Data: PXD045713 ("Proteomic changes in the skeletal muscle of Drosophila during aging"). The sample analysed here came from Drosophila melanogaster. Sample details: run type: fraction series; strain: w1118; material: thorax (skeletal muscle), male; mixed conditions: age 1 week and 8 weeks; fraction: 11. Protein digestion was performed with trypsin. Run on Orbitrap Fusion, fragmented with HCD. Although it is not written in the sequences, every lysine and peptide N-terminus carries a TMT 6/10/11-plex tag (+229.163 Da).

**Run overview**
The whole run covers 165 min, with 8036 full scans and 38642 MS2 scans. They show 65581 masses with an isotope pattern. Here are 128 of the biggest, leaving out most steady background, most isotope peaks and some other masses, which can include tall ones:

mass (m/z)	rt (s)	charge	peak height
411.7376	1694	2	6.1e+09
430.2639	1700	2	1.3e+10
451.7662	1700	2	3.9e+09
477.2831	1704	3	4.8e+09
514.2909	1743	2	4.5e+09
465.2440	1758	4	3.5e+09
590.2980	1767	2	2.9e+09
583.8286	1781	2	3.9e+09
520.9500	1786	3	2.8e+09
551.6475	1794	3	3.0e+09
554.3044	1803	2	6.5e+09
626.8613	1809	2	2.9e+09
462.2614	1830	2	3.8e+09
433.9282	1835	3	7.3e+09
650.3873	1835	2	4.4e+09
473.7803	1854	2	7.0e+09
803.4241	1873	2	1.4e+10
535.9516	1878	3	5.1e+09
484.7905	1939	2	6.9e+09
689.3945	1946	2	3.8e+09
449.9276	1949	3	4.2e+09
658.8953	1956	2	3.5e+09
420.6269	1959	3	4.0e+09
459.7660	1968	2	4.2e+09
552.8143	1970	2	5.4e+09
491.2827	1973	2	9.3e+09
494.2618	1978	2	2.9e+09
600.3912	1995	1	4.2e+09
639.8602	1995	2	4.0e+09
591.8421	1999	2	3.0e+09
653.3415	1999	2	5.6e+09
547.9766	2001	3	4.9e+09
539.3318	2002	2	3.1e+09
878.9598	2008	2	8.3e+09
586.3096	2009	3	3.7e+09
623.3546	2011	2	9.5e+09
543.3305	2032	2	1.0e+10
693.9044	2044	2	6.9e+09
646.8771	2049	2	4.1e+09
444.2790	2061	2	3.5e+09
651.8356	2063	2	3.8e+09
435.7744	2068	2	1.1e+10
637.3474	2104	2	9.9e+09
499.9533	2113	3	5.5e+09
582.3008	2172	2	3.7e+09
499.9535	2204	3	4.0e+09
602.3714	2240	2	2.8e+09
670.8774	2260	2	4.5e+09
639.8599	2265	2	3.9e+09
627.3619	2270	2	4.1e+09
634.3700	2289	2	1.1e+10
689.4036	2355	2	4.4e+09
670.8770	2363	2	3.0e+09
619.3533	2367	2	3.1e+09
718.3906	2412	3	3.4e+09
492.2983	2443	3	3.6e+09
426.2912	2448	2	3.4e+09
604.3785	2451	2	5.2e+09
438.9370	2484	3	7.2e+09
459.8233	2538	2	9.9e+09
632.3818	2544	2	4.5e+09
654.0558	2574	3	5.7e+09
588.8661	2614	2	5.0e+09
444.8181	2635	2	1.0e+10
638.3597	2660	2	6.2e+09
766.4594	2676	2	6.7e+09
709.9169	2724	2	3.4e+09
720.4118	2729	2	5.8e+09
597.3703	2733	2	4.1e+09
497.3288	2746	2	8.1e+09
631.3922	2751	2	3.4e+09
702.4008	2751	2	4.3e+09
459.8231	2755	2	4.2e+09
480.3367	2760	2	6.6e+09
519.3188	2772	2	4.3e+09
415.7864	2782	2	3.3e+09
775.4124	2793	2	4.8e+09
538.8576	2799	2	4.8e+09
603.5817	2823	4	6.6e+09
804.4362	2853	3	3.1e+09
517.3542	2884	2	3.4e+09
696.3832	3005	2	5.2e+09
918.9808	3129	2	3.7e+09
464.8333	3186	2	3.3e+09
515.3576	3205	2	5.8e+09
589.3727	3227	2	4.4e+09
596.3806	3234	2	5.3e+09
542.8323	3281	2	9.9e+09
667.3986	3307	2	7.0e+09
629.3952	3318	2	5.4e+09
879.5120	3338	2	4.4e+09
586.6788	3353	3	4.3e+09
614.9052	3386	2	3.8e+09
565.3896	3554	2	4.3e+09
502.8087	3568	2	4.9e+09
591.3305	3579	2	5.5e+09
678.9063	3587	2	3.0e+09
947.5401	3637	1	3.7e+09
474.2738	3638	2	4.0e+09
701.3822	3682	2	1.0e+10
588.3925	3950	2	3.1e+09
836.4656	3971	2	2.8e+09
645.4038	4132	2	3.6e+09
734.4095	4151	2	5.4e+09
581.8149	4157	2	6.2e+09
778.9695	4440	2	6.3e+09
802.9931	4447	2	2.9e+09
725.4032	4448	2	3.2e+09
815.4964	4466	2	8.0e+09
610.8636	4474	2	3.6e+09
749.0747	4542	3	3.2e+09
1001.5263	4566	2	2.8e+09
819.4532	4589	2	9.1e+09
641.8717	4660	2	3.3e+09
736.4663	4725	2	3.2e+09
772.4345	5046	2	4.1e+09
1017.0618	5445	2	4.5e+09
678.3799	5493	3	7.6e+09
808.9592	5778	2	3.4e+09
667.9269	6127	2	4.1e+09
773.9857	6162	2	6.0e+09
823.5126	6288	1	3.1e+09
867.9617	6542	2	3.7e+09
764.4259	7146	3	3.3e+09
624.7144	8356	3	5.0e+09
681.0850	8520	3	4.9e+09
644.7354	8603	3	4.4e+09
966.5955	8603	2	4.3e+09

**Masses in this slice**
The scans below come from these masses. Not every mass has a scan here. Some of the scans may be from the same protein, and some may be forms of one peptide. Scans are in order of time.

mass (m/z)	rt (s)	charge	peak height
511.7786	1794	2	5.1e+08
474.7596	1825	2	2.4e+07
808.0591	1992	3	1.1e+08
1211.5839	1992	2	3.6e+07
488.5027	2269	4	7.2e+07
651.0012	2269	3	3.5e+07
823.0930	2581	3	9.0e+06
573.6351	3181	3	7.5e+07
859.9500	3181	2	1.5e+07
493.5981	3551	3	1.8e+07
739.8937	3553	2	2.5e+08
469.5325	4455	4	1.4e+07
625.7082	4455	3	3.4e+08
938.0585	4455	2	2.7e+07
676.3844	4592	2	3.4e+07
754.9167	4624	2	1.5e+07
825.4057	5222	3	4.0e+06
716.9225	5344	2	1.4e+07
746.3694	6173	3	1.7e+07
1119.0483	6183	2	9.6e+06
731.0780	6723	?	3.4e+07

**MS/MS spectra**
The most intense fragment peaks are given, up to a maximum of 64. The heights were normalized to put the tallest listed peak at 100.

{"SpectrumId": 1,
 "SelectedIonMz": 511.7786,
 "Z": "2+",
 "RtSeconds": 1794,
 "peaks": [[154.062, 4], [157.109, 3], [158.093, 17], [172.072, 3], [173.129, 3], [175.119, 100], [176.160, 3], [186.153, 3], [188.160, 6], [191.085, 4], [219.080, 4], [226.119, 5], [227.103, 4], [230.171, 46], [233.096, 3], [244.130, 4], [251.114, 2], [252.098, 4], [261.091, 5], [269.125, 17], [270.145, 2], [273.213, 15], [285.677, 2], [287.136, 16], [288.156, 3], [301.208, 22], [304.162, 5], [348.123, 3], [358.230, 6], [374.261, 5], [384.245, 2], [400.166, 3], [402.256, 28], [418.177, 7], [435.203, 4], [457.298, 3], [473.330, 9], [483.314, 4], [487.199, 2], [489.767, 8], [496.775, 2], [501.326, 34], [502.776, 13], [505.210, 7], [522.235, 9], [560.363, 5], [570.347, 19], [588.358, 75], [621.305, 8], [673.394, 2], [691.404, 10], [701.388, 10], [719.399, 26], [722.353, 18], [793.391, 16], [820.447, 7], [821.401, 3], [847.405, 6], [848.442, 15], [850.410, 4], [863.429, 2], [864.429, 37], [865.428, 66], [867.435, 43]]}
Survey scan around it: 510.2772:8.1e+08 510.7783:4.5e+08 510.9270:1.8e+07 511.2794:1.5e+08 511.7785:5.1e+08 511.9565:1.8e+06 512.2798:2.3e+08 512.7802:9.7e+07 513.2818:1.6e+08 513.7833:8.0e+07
Peptide matches:
- ATVSMER (confidence 99%)
Protein: CD109 antigen (Tep2, Q9NFV7)
What each peak is:
y1-H2O	157.109
y1-NH3	158.093
y1	175.119
internal SM-CO	191.085
internal SM	219.080
intact tag	230.171
internal ME-CO	233.096
internal ME	261.091
internal TVS-H2O	270.145
a1	273.213
y2-NH3	287.136
internal TVS	288.156
b1	301.208
y2	304.162
internal SME	348.123
a2	374.261
b2-H2O	384.245
b2	402.256
y3-NH3	418.177
y3	435.203
a3	473.330
b3-H2O	483.314
b3	501.326
precursor-H2O 2+	502.776
y4-NH3	505.210
y4	522.235
a4	560.363
b4-H2O	570.347
b4	588.358
y5	621.305
a5	691.404
b5-H2O	701.388
b5	719.399
y6	722.353
a6	820.447
b6	848.442

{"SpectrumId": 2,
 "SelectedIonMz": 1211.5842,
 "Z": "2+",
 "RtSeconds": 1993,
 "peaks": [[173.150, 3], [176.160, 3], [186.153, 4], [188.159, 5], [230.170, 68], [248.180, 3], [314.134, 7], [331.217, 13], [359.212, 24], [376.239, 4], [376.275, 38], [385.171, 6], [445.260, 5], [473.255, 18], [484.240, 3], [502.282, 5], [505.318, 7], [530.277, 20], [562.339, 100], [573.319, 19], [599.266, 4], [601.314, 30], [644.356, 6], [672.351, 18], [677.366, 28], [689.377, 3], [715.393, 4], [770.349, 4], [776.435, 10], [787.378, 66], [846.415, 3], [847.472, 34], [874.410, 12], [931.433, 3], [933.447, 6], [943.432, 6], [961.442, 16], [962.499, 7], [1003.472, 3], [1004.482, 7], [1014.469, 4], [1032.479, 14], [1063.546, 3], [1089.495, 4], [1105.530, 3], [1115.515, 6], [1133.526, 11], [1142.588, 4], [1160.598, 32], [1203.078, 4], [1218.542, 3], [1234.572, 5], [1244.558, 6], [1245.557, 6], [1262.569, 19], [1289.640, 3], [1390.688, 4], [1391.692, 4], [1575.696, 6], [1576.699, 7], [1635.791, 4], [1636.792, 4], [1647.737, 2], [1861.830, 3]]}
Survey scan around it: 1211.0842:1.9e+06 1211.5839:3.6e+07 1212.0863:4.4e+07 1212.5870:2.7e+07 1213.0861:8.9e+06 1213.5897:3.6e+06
Peptide matches:
- ENGAADSSATEPTDAVDGEK (confidence 99%)
Protein: Anon1A4 (Df31, O16043)
What each peak is:
intact tag	230.170
internal PTD	314.134
a1	331.217
b1	359.212
y1	376.275
internal PTDA	385.171
a2	445.260
b2	473.255
internal PTDAV	484.240
a3	502.282
y2	505.318
b3	530.277
y3	562.339
a4	573.319
internal PTDAVD	599.266
b4	601.314
a5	644.356
b5	672.351
y4	677.366
b6-NH3	770.349
y5	776.435
b6	787.378
a7	846.415
y6	847.472
b7	874.410
a8	933.447
b8-H2O	943.432
b8	961.442
y7	962.499
a9	1004.482
b9-H2O	1014.469
b9	1032.479
y8	1063.546
a10	1105.530
b10-H2O	1115.515
b10	1133.526
y9-H2O	1142.588
y9	1160.598
precursor-NH3 2+	1203.078
a11	1234.572
b11-H2O	1244.558
b11-H2O 13C	1245.557
b11	1262.569
y10	1289.640
y11	1390.688
y11 13C	1391.692
b14	1575.696
b14 13C	1576.699
y14	1635.791
y14 13C	1636.792

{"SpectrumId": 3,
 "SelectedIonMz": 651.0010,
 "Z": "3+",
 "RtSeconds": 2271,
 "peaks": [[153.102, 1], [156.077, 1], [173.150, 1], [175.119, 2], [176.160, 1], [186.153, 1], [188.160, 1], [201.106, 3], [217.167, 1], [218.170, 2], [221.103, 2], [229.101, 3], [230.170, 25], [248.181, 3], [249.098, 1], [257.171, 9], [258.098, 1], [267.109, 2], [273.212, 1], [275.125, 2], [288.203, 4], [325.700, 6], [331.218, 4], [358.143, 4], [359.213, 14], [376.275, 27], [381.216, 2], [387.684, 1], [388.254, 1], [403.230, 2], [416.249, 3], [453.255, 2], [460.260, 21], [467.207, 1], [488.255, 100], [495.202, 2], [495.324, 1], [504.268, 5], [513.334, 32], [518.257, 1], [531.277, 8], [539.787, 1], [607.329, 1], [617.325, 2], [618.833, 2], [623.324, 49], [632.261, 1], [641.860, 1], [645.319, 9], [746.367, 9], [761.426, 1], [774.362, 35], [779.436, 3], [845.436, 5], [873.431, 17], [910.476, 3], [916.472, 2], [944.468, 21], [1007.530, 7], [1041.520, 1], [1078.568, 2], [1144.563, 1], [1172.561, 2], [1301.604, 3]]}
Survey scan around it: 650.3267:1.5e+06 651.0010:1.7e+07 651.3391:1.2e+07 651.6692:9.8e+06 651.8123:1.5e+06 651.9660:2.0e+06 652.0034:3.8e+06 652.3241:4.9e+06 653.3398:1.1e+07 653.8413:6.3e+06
Peptide matches:
- WDNEVAPMEHHK (confidence 99%)
Protein: RE12806p (SmydA-3, Q9VKN9)
What each peak is:
internal PM-CO	201.106
internal PM	229.101
intact tag	230.170
internal EH-H2O	249.098
y2 2+	257.171
internal EH	267.109
internal HH	275.125
y3 2+	325.700
internal PME	358.143
y1	376.275
y4-H2O 2+	381.216
a1	388.254
b1	416.249
internal PMEH	495.202
y2-H2O	495.324
y6 2+	504.268
y2	513.334
b2	531.277
y7 2+	539.787
a3	617.325
internal PMEHH	632.261
b3	645.319
a4	746.367
y4-H2O	761.426
b4	774.362
y4	779.436
a5	845.436
b5	873.431
y5	910.476
a6	916.472
b6	944.468
y6	1007.530
b7	1041.520
y7	1078.568
a8	1144.563
b8	1172.561
b9	1301.604

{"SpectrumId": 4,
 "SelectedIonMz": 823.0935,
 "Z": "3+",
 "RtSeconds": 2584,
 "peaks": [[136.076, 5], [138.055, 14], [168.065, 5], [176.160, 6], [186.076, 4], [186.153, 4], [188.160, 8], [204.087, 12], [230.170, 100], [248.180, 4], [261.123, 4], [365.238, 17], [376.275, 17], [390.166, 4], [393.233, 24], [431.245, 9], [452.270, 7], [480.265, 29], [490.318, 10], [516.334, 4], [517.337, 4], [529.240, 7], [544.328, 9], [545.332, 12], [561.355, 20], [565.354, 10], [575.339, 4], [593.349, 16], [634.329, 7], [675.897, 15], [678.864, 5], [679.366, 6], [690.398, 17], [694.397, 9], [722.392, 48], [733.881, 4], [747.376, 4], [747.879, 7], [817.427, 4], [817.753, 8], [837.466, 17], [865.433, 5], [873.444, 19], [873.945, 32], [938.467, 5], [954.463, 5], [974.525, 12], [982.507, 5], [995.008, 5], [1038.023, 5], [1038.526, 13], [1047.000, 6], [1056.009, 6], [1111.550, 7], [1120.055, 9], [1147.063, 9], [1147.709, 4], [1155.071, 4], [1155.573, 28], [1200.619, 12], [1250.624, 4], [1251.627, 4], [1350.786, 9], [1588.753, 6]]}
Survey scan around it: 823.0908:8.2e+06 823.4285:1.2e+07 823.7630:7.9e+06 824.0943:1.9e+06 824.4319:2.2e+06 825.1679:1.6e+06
Peptide matches:
- YSIEPYERPEHFEANK (confidence 99%)
Protein: CD109 antigen (Tep2, Q9NFV7)
What each peak is:
imm Y	136.076
intact tag	230.170
internal PY	261.123
a1	365.238
y1	376.275
internal EPY	390.166
b1	393.233
a2	452.270
b2	480.265
y2	490.318
y3-NH3	544.328
y3	561.355
a3	565.354
b3-H2O	575.339
b3	593.349
b8 2+	634.329
y9 2+	678.864
y9 2+ 13C	679.366
y4	690.398
a4	694.397
b4	722.392
b10 2+	747.376
b10 2+ 13C	747.879
y5	837.466
y12 2+	873.444
y12 2+ 13C	873.945
y6	974.525
b6	982.507
y15 2+	1038.023
y15 2+ 13C	1038.526
b7	1111.550
y8	1200.619
b8-NH3	1250.624
b8-NH3 13C	1251.627

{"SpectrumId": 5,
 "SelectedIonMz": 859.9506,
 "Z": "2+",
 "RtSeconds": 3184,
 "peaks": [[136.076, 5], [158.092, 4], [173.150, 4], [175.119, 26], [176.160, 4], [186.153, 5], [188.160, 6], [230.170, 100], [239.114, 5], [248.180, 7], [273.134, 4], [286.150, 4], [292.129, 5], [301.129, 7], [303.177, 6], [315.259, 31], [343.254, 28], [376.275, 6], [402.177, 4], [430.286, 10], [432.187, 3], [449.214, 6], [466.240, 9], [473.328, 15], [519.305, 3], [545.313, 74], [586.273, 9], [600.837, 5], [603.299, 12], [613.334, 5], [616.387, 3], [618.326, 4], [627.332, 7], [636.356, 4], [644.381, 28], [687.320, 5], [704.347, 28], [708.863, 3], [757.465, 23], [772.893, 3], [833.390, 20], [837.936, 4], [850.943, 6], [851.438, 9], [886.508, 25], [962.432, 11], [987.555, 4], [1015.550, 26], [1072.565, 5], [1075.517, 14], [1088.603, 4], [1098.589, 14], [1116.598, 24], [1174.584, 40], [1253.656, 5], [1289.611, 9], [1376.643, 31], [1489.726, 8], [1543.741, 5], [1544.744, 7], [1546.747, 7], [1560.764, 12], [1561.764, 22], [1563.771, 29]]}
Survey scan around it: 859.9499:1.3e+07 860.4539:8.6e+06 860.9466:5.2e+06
Peptide matches:
- ISDVLEETHYQR (confidence 99%)
Protein: cGMP-dependent protein kinase, isozyme 2 forms cD4/T1/T3A/T3B (for, Q03043)
What each peak is:
imm Y	136.076
y1-NH3	158.092
y1	175.119
intact tag	230.170
internal TH	239.114
internal HY-CO	273.134
y2-NH3	286.150
internal YQ	292.129
internal HY	301.129
y2	303.177
a1	315.259
b1	343.254
internal THY	402.177
b2	430.286
y3-NH3	449.214
y3	466.240
b3	545.313
y4-NH3	586.273
y4	603.299
a4	616.387
b9-H2O 2+	618.326
b9 2+	627.332
b4	644.381
y5-NH3	687.320
y5	704.347
b10 2+	708.863
b5	757.465
b11 2+	772.893
y6	833.390
precursor-H2O 2+	850.943
precursor-NH3 2+	851.438
b6	886.508
y7	962.432
a7	987.555
b7	1015.550
y8	1075.517
a8	1088.603
b8-H2O	1098.589
b8	1116.598
y9	1174.584
b9	1253.656
y10	1289.611
y11	1376.643

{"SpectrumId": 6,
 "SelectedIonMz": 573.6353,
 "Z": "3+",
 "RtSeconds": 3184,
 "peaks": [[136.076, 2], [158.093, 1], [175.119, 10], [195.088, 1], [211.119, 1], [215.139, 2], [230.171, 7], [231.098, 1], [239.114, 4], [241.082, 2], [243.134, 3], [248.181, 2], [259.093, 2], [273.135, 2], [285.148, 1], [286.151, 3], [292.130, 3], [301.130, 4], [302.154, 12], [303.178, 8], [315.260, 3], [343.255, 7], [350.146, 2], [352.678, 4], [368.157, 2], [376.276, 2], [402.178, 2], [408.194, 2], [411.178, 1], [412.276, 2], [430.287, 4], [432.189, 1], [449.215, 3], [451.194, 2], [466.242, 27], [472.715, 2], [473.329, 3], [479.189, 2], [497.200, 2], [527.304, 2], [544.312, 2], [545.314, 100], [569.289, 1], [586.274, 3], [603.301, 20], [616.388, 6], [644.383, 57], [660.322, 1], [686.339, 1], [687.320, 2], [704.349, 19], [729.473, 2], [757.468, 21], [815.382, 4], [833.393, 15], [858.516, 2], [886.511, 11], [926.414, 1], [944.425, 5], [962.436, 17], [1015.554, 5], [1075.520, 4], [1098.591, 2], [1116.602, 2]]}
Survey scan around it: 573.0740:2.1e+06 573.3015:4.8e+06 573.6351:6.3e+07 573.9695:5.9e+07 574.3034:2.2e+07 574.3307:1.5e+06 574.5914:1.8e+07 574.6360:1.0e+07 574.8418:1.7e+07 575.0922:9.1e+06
The same neutral mass as scan 5, at another charge and at about the same time. Shared peaks include that scan's y1, y2, y3, y4, y5, y6, y7 and y8.
Peptide matches:
- ISDVLEETHYQR (confidence 99%)
Protein: cGMP-dependent protein kinase, isozyme 2 forms cD4/T1/T3A/T3B (for, Q03043)
What each peak is:
imm Y	136.076
y1-NH3	158.093
y1	175.119
internal TH-CO	211.119
internal LE-CO	215.139
intact tag	230.171
internal ET	231.098
internal TH	239.114
internal EE-H2O	241.082
internal LE	243.134
internal EE	259.093
internal HY-CO	273.135
y2-NH3	286.151
internal YQ	292.130
internal HY	301.130
y4 2+	302.154
y2	303.178
a1	315.260
b1	343.255
internal ETH-H2O	350.146
y5 2+	352.678
internal ETH	368.157
internal THY	402.178
y6-H2O 2+	408.194
b2-H2O	412.276
b2	430.287
y3-NH3	449.215
y3	466.242
y7-H2O 2+	472.715
internal EETH	497.200
b3-H2O	527.304
b3	545.314
y4-NH3	586.274
y4	603.301
a4	616.388
b4	644.383
y5-H2O	686.339
y5-NH3	687.320
y5	704.349
a5	729.473
b5	757.468
y6-H2O	815.382
y6	833.393
a6	858.516
b6	886.511
y7-H2O	944.425
y7	962.436
b7	1015.554
y8	1075.520
b8-H2O	1098.591
b8	1116.602

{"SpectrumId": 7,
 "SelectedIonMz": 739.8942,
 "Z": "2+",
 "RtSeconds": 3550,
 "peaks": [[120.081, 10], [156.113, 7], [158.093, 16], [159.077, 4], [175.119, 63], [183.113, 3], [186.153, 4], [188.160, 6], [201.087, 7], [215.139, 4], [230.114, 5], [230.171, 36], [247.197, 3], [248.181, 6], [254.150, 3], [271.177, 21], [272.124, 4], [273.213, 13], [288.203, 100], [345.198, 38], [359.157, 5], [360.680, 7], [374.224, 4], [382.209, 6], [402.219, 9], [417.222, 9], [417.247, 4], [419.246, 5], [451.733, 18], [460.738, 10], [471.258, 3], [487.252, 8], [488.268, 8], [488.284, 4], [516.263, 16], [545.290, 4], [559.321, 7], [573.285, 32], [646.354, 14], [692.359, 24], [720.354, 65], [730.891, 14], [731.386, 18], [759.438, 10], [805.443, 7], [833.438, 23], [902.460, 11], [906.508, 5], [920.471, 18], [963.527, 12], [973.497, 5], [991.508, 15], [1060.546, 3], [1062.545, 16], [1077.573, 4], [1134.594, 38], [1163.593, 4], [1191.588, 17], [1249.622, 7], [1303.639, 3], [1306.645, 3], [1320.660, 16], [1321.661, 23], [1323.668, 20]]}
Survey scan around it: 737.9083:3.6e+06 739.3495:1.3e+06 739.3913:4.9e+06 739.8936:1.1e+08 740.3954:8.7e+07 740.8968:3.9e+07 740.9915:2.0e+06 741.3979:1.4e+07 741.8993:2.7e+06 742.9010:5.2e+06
Peptide matches:
- DGNGFISAAELR (confidence 99%)
Protein: Calmodulin (Cam, P62152)
What each peak is:
imm F	120.081
y1-NH3	158.093
internal SA	159.077
y1	175.119
internal AE	201.087
internal SAA	230.114
intact tag	230.171
y2-NH3	271.177
internal AAE	272.124
y2	288.203
b1	345.198
internal SAAE	359.157
a2	374.224
b2	402.219
y3	417.247
y4-NH3	471.258
a3	488.268
y4	488.284
b3	516.263
a4	545.290
y5	559.321
b4	573.285
y6	646.354
a5	692.359
b5	720.354
precursor-H2O 2+	730.891
precursor-NH3 2+	731.386
y7	759.438
a6	805.443
b6	833.438
b7-H2O	902.460
y8	906.508
b7	920.471
y9	963.527
b8-H2O	973.497
b8	991.508
y10-NH3	1060.546
b9	1062.545
y10	1077.573
y11	1134.594
a10	1163.593
b10	1191.588

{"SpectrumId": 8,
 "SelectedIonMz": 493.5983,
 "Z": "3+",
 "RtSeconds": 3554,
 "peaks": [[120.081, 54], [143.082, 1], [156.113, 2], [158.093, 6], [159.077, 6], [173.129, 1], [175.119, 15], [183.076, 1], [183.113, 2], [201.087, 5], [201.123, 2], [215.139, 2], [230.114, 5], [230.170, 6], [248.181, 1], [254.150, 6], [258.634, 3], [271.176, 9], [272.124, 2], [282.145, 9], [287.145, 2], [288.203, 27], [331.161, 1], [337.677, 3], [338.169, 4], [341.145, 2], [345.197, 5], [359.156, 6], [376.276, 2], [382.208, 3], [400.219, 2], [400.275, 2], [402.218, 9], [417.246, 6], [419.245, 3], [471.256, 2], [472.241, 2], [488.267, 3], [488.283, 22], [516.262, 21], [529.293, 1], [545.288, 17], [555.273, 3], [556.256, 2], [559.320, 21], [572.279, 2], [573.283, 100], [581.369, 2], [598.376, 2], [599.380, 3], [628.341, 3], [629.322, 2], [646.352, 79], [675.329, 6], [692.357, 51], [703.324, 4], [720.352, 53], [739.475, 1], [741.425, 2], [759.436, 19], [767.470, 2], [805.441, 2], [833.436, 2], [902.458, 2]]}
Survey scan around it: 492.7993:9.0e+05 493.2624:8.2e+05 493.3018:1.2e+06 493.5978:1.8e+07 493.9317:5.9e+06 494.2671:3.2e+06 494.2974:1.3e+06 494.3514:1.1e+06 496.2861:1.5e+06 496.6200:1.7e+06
Same neutral mass as scan 7, in a different charge state and at about the same time. The peaks in common include that scan's b6, y1, y2, y3, y4, y5, y6 and y7.
Peptide matches:
- DGNGFISAAELR (confidence 99%)
Protein: Calmodulin (Cam, P62152)
What each peak is:
imm F	120.081
internal AA	143.082
y1-NH3	158.093
internal SA	159.077
internal IS-CO	173.129
y1	175.119
internal AE-H2O	183.076
internal IS-H2O	183.113
internal AE	201.087
internal IS	201.123
internal SAA	230.114
intact tag	230.170
y2-NH3	271.176
internal AAE	272.124
y2	288.203
b1	345.197
internal SAAE	359.156
y3-NH3	400.219
b2	402.218
y3	417.246
y4-NH3	471.256
a3	488.267
y4	488.283
b3	516.262
a4	545.288
b4-H2O	555.273
b4-NH3	556.256
y5	559.320
b4	573.283
y6-H2O	628.341
y6-NH3	629.322
y6	646.352
a5	692.357
b5-NH3	703.324
b5	720.352
y7-H2O	741.425
y7	759.436
a6	805.441
b6	833.436
b7-H2O	902.458

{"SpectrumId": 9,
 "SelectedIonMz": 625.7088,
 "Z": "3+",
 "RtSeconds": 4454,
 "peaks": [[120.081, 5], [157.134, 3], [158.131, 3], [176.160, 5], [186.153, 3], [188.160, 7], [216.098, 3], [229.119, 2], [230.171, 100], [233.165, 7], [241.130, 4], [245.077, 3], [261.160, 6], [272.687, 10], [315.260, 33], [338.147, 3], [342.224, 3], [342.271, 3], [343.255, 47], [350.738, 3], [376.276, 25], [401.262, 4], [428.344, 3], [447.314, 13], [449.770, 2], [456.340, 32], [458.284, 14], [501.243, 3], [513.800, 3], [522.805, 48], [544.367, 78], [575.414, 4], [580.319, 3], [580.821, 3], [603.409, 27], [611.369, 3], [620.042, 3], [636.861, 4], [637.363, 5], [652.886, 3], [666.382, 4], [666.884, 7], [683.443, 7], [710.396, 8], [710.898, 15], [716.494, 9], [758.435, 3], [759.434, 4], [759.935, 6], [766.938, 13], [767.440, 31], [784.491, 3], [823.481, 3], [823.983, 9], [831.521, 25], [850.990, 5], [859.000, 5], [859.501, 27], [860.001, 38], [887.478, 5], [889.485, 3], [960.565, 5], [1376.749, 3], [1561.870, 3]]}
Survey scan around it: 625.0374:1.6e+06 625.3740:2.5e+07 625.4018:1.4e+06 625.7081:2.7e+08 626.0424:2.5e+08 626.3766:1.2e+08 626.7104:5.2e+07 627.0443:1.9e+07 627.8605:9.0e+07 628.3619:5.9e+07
Peptide matches:
- ILFLDENTRPAK (confidence 99%)
Protein: CD109 antigen (Tep2, Q9NFV7)
What each peak is:
imm F	120.081
internal NT	216.098
internal LD	229.119
intact tag	230.171
internal LF-CO	233.165
internal DE	245.077
internal LF	261.160
y3 2+	272.687
a1	315.260
y4-NH3 2+	342.224
b1	343.255
y4 2+	350.738
y1	376.276
y5 2+	401.262
a2	428.344
y2	447.314
y6-NH3 2+	449.770
b2	456.340
y6 2+	458.284
internal ENTR	501.243
y7-H2O 2+	513.800
y7 2+	522.805
y3	544.367
a3	575.414
y8 2+	580.319
y8 2+ 13C	580.821
b3	603.409
y9 2+	636.861
y9 2+ 13C	637.363
b9 2+	666.382
y4-NH3	683.443
y10 2+	710.396
b4	716.494
y11 2+	766.938
y5-NH3	784.491
b5	831.521
b6	960.565

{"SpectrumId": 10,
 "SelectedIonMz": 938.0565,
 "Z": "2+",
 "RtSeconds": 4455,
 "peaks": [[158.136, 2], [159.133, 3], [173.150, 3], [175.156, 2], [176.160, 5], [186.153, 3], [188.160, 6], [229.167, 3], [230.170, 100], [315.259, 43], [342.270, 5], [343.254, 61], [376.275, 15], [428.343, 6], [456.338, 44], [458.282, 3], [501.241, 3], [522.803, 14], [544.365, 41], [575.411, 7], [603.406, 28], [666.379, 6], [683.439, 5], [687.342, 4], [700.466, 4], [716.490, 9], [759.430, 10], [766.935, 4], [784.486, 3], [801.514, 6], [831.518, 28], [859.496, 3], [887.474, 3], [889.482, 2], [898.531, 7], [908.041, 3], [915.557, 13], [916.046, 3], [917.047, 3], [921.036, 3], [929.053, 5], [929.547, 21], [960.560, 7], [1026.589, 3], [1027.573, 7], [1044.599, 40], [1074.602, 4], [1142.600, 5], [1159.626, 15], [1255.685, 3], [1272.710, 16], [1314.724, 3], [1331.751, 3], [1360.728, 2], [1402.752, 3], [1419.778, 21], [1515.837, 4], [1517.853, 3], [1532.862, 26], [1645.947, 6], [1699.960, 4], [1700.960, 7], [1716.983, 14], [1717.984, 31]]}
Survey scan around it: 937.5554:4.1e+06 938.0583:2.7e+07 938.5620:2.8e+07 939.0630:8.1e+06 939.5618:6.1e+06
The same neutral mass as scan 9, at another charge and at about the same time. The peaks in common include scan 9's b5, b6, b9 2+, y1, y3, y6 2+, y7 2+ and y11 2+.
Peptide matches:
- ILFLDENTRPAK (confidence 99%)
Protein: CD109 antigen (Tep2, Q9NFV7)
What each peak is:
intact tag	230.170
a1	315.259
b1	343.254
y1	376.275
a2	428.343
b2	456.338
y6 2+	458.282
internal ENTR	501.241
y7 2+	522.803
y3	544.365
a3	575.411
b3	603.406
b9 2+	666.379
y4-NH3	683.439
y4	700.466
b4	716.490
y11 2+	766.935
y5-NH3	784.486
y5	801.514
b5	831.518
y6-NH3	898.531
y6	915.557
precursor-H2O 2+	929.053
precursor-NH3 2+	929.547
b6	960.560
y7-H2O	1026.589
y7-NH3	1027.573
y7	1044.599
b7	1074.602
y8-NH3	1142.600
y8	1159.626
y9-NH3	1255.685
y9	1272.710
b9-NH3	1314.724
b9	1331.751
y10-NH3	1402.752
y10	1419.778
y11-NH3	1515.837
y11	1532.862

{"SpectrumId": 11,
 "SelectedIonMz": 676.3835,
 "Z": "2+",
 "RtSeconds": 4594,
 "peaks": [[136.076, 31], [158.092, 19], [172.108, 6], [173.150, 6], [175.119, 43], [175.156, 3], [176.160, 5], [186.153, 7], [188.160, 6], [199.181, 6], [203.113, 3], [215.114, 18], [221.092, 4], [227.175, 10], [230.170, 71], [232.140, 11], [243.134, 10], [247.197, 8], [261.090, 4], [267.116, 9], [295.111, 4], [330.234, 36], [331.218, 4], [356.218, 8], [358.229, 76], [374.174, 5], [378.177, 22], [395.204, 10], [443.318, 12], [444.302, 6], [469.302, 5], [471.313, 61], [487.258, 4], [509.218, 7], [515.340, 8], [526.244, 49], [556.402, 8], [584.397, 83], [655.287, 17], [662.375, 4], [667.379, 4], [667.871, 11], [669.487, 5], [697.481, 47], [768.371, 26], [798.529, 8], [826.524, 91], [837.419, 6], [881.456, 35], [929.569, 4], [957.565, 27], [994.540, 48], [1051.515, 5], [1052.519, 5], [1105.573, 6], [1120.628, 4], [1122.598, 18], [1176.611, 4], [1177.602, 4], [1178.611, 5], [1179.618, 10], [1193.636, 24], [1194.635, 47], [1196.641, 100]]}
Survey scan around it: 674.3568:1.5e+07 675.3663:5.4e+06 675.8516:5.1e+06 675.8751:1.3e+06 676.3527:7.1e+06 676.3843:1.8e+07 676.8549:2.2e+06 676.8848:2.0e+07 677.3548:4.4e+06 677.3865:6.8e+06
Peptide matches:
- QLLIEMYGR (confidence 99%)
Protein: RE12806p (SmydA-3, Q9VKN9)
What each peak is:
imm Y	136.076
y1-NH3	158.092
y1	175.119
internal LL-CO	199.181
y2-NH3	215.114
internal YG	221.092
internal LL	227.175
intact tag	230.170
y2	232.140
internal IE	243.134
internal EM	261.090
internal MY-CO	267.116
internal MY	295.111
a1	330.234
internal LIE	356.218
b1	358.229
internal IEM	374.174
y3-NH3	378.177
y3	395.204
a2	443.318
internal LLIE	469.302
b2	471.313
internal LIEM	487.258
y4-NH3	509.218
y4	526.244
a3	556.402
b3	584.397
y5	655.287
precursor-H2O 2+	667.379
precursor-NH3 2+	667.871
a4	669.487
b4	697.481
y6	768.371
a5	798.529
b5	826.524
y7	881.456
a6	929.569
b6	957.565
y8	994.540
b7	1120.628

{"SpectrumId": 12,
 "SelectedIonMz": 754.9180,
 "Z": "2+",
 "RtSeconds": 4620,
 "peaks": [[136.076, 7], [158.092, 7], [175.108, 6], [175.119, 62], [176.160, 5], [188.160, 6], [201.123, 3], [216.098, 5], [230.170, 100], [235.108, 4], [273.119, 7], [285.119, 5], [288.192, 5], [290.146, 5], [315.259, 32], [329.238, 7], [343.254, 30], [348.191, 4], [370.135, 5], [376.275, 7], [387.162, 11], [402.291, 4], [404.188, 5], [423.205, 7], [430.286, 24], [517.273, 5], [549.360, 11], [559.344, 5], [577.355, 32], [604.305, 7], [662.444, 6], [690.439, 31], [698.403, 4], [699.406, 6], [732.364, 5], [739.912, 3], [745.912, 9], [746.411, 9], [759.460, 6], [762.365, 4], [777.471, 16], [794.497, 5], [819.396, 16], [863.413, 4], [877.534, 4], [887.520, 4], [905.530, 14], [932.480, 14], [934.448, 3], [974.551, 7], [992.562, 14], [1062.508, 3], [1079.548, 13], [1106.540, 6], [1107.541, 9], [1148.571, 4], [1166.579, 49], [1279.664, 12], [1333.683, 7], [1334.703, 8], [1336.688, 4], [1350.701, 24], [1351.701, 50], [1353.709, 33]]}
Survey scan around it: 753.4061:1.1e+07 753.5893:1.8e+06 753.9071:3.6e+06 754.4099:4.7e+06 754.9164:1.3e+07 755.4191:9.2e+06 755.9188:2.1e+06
Peptide matches:
- ISFLSQSLNDR (confidence 99%)
Protein: CD109 antigen (Tep2, Q9NFV7)
What each peak is:
y1-NH3	158.092
y1	175.119
internal LS	201.123
internal SQ	216.098
intact tag	230.170
internal SF	235.108
y2-NH3	273.119
y2	290.146
a1	315.259
b1	343.254
internal SFL	348.191
y3-NH3	387.162
a2	402.291
y3	404.188
b2	430.286
y4	517.273
a3	549.360
b3-H2O	559.344
b3	577.355
y5	604.305
a4	662.444
b4	690.439
y6	732.364
precursor-H2O 2+	745.912
precursor-NH3 2+	746.411
b5-H2O	759.460
b5	777.471
y7	819.396
a6	877.534
b6-H2O	887.520
b6	905.530
y8	932.480
b7-H2O	974.551
b7	992.562
y9	1079.548
y10-H2O	1148.571
y10	1166.579

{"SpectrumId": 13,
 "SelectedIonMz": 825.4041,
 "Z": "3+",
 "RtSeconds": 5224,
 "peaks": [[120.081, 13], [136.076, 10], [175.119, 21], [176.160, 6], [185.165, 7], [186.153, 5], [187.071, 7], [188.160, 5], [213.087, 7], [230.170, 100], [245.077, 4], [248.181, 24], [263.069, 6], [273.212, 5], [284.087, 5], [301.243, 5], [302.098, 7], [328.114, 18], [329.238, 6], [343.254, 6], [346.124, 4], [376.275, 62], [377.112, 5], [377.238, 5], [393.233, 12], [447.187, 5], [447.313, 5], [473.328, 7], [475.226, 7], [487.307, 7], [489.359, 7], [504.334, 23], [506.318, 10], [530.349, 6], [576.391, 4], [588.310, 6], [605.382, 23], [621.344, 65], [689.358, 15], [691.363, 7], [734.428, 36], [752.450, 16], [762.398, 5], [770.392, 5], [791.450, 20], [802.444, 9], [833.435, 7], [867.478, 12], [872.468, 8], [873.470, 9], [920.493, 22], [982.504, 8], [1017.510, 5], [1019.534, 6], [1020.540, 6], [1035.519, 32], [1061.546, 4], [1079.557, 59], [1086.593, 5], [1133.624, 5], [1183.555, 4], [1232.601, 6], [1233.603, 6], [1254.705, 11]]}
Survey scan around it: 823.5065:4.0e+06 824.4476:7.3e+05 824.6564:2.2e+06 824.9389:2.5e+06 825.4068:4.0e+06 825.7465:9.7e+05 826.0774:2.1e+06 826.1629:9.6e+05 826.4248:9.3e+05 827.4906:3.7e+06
Peptide matches:
- YLDIGEDM(ox)NVPDDFTQK (confidence 90%)
Protein: GH25190p (SCaMC, Q8MR46)
What each peak is:
imm F	120.081
imm Y	136.076
internal GE	187.071
internal PD	213.087
intact tag	230.170
internal ED	245.077
internal DM(ox)	263.069
internal GED-H2O	284.087
internal GED	302.098
internal PDD	328.114
y1	376.275
internal DM(ox)N	377.112
b1	393.233
y2-NH3	487.307
y2	504.334
b2	506.318
y3	605.382
b3	621.344
b4	734.428
y4	752.450
b5	791.450
y5	867.478
b6	920.493
y6	982.504
b7-H2O	1017.510
b7	1035.519
y7-H2O	1061.546
y7	1079.557
b9-CH4SO	1232.601
b9-CH4SO 13C	1233.603

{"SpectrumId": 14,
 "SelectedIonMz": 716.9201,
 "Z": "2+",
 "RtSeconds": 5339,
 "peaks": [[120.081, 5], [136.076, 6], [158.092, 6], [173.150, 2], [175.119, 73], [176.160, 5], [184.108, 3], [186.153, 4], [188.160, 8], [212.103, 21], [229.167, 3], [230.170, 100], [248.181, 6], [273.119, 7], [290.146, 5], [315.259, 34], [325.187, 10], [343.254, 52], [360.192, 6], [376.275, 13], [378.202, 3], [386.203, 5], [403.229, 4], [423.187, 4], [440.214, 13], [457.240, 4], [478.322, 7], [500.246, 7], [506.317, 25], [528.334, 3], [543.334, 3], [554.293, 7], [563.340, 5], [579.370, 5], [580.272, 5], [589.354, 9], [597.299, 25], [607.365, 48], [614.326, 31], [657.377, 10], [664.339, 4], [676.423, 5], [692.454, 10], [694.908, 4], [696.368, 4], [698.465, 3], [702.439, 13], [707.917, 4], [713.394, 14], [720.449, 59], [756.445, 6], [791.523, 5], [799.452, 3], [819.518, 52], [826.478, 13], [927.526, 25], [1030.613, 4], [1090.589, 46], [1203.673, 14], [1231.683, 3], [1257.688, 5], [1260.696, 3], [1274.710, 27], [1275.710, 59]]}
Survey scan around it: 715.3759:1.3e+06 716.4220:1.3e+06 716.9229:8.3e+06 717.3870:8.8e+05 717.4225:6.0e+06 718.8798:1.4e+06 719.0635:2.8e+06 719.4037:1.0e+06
Peptide matches:
- LYTIVPNLDR (confidence 99%)
Protein: Cytochrome P450 6a8 (Cyp6a8, Q27593)
What each peak is:
imm Y	136.076
y1-NH3	158.092
y1	175.119
internal PN-CO	184.108
internal PN	212.103
intact tag	230.170
y2-NH3	273.119
y2	290.146
a1	315.259
internal PNL	325.187
b1	343.254
internal YTI-H2O	360.192
internal YTI	378.202
y3-NH3	386.203
y3	403.229
internal PNLD	440.214
a2	478.322
y4-NH3	500.246
b2	506.317
a3	579.370
b3-H2O	589.354
y5-NH3	597.299
b3	607.365
y5	614.326
a4	692.454
y6-NH3	696.368
b4-H2O	702.439
precursor-H2O 2+	707.917
y6	713.394
b4	720.449
a5	791.523
b5	819.518
y7	826.478
y8	927.526
b7	1030.613
y9	1090.589

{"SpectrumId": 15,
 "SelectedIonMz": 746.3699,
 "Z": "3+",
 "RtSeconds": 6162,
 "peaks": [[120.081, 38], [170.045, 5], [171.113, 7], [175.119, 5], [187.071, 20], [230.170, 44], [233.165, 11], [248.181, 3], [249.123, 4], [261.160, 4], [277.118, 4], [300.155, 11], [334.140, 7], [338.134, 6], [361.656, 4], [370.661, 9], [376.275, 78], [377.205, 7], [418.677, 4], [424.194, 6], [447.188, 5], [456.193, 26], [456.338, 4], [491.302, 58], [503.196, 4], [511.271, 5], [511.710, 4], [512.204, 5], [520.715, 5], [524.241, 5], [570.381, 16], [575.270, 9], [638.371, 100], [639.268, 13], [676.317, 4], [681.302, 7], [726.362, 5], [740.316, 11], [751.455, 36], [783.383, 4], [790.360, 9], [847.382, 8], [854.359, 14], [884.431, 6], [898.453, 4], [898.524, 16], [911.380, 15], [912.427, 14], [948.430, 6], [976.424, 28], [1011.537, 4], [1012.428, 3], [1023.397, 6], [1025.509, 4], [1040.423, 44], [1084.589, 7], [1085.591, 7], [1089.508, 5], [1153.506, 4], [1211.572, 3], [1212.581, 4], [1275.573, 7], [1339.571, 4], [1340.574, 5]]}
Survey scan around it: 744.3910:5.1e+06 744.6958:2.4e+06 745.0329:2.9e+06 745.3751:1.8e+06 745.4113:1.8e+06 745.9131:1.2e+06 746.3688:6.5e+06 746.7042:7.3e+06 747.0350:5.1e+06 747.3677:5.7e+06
Peptide matches:
- M(ox)M(ox)DTNGELGEFLFDK (confidence 99%)
Protein: Ferritin heavy chain (Fer1HCH, Q7KRU8)
What each peak is:
imm F	120.081
internal LG	171.113
internal GE	187.071
intact tag	230.170
internal FL-CO	233.165
internal EF-CO	249.123
internal FL	261.160
internal EF	277.118
internal GEL	300.155
internal GEF	334.140
y1	376.275
b1	377.205
y2	491.302
b2	524.241
b3-CH4SO	575.270
y3	638.371
b3	639.268
b4-CH4SO	676.317
b4	740.316
y4	751.455
b5-CH4SO	790.360
b6-CH4SO	847.382
b5	854.359
y5	898.524
b6	911.380
b7-CH4SO	976.424
a7	1012.428
b7-NH3	1023.397
b7	1040.423
y7	1084.589
y7 13C	1085.591
b8-CH4SO	1089.508
b8	1153.506
b10-CH4SO	1275.573
b10	1339.571
b10 13C	1340.574

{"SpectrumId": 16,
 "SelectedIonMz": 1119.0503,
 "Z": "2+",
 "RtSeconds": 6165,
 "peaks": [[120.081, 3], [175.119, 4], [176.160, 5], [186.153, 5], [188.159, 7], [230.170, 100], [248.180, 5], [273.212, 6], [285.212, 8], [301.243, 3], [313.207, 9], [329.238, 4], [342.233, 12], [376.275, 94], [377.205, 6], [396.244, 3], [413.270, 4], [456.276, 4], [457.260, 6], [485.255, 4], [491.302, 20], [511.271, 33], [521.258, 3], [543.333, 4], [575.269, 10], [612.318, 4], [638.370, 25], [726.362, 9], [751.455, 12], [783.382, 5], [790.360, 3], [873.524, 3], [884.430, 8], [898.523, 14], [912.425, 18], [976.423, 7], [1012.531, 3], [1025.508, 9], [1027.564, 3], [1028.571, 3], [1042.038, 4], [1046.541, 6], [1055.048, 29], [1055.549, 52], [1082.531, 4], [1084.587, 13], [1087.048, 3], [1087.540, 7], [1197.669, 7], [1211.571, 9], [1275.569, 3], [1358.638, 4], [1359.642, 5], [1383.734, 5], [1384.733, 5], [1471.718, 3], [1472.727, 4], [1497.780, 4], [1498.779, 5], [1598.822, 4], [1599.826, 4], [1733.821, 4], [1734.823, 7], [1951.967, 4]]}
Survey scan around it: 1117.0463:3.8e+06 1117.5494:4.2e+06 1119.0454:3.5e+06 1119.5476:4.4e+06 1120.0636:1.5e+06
The same neutral mass as scan 15, in a different charge state and at about the same time. Recurring here: scan 15's b1, y1, y2, y3, y4, y5 and y7.
Peptide matches:
- M(ox)M(ox)DTNGELGEFLFDK (confidence 99%)
Protein: Ferritin heavy chain (Fer1HCH, Q7KRU8)
What each peak is:
imm F	120.081
intact tag	230.170
y1	376.275
b1	377.205
y2	491.302
b3-CH4SO	575.269
y3	638.370
y4	751.455
b5-CH4SO	790.360
y5	898.523
b7-CH4SO	976.423
y6	1027.564
y6 13C	1028.571
y7	1084.587
precursor-CH4SO 2+	1087.048
precursor-CH4SO 2+ 13C	1087.540
y8	1197.669
b10-CH4SO	1275.569
y10	1383.734
y10 13C	1384.733
y11	1497.780
y11 13C	1498.779
y12	1598.822
y12 13C	1599.826

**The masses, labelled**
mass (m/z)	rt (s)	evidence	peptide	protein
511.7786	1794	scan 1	ATVSMER	Tep2
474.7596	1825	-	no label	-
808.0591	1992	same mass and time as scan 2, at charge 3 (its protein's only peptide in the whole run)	ENGAADSSATEPTDAVDGEK	Df31 (rests on one peptide)
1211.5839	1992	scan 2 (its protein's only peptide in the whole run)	ENGAADSSATEPTDAVDGEK	Df31 (rests on one peptide)
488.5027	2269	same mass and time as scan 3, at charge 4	WDNEVAPMEHHK	SmydA-3
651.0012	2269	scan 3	WDNEVAPMEHHK	SmydA-3
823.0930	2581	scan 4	YSIEPYERPEHFEANK	Tep2
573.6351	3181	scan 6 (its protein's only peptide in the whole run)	ISDVLEETHYQR	for (rests on one peptide)
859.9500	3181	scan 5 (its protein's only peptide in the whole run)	ISDVLEETHYQR	for (rests on one peptide)
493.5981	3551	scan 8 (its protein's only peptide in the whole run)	DGNGFISAAELR	Cam (rests on one peptide)
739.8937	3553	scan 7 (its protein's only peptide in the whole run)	DGNGFISAAELR	Cam (rests on one peptide)
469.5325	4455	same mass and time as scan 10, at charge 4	ILFLDENTRPAK	Tep2
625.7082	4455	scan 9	ILFLDENTRPAK	Tep2
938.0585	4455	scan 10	ILFLDENTRPAK	Tep2
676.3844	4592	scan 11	QLLIEMYGR	SmydA-3
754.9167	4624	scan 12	ISFLSQSLNDR	Tep2
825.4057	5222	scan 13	YLDIGEDM(ox)NVPDDFTQK	SCaMC
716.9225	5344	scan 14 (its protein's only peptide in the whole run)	LYTIVPNLDR	Cyp6a8 (rests on one peptide)
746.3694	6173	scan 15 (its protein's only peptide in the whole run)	M(ox)M(ox)DTNGELGEFLFDK	Fer1HCH (rests on one peptide)
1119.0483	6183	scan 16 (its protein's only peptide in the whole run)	M(ox)M(ox)DTNGELGEFLFDK	Fer1HCH (rests on one peptide)
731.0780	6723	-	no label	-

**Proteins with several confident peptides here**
- Scans 1, 4, 9, 10 and 12: 4 peptides of CD109 antigen (Tep2, Q9NFV7). These scans cover residues 135-146, 252-258, 330-345 and 661-671 of its 1420 residues.
- Scans 3 and 11: 2 peptides of RE12806p (SmydA-3, Q9VKN9). These scans cover residues 135-146 and 378-386 of its 507 residues.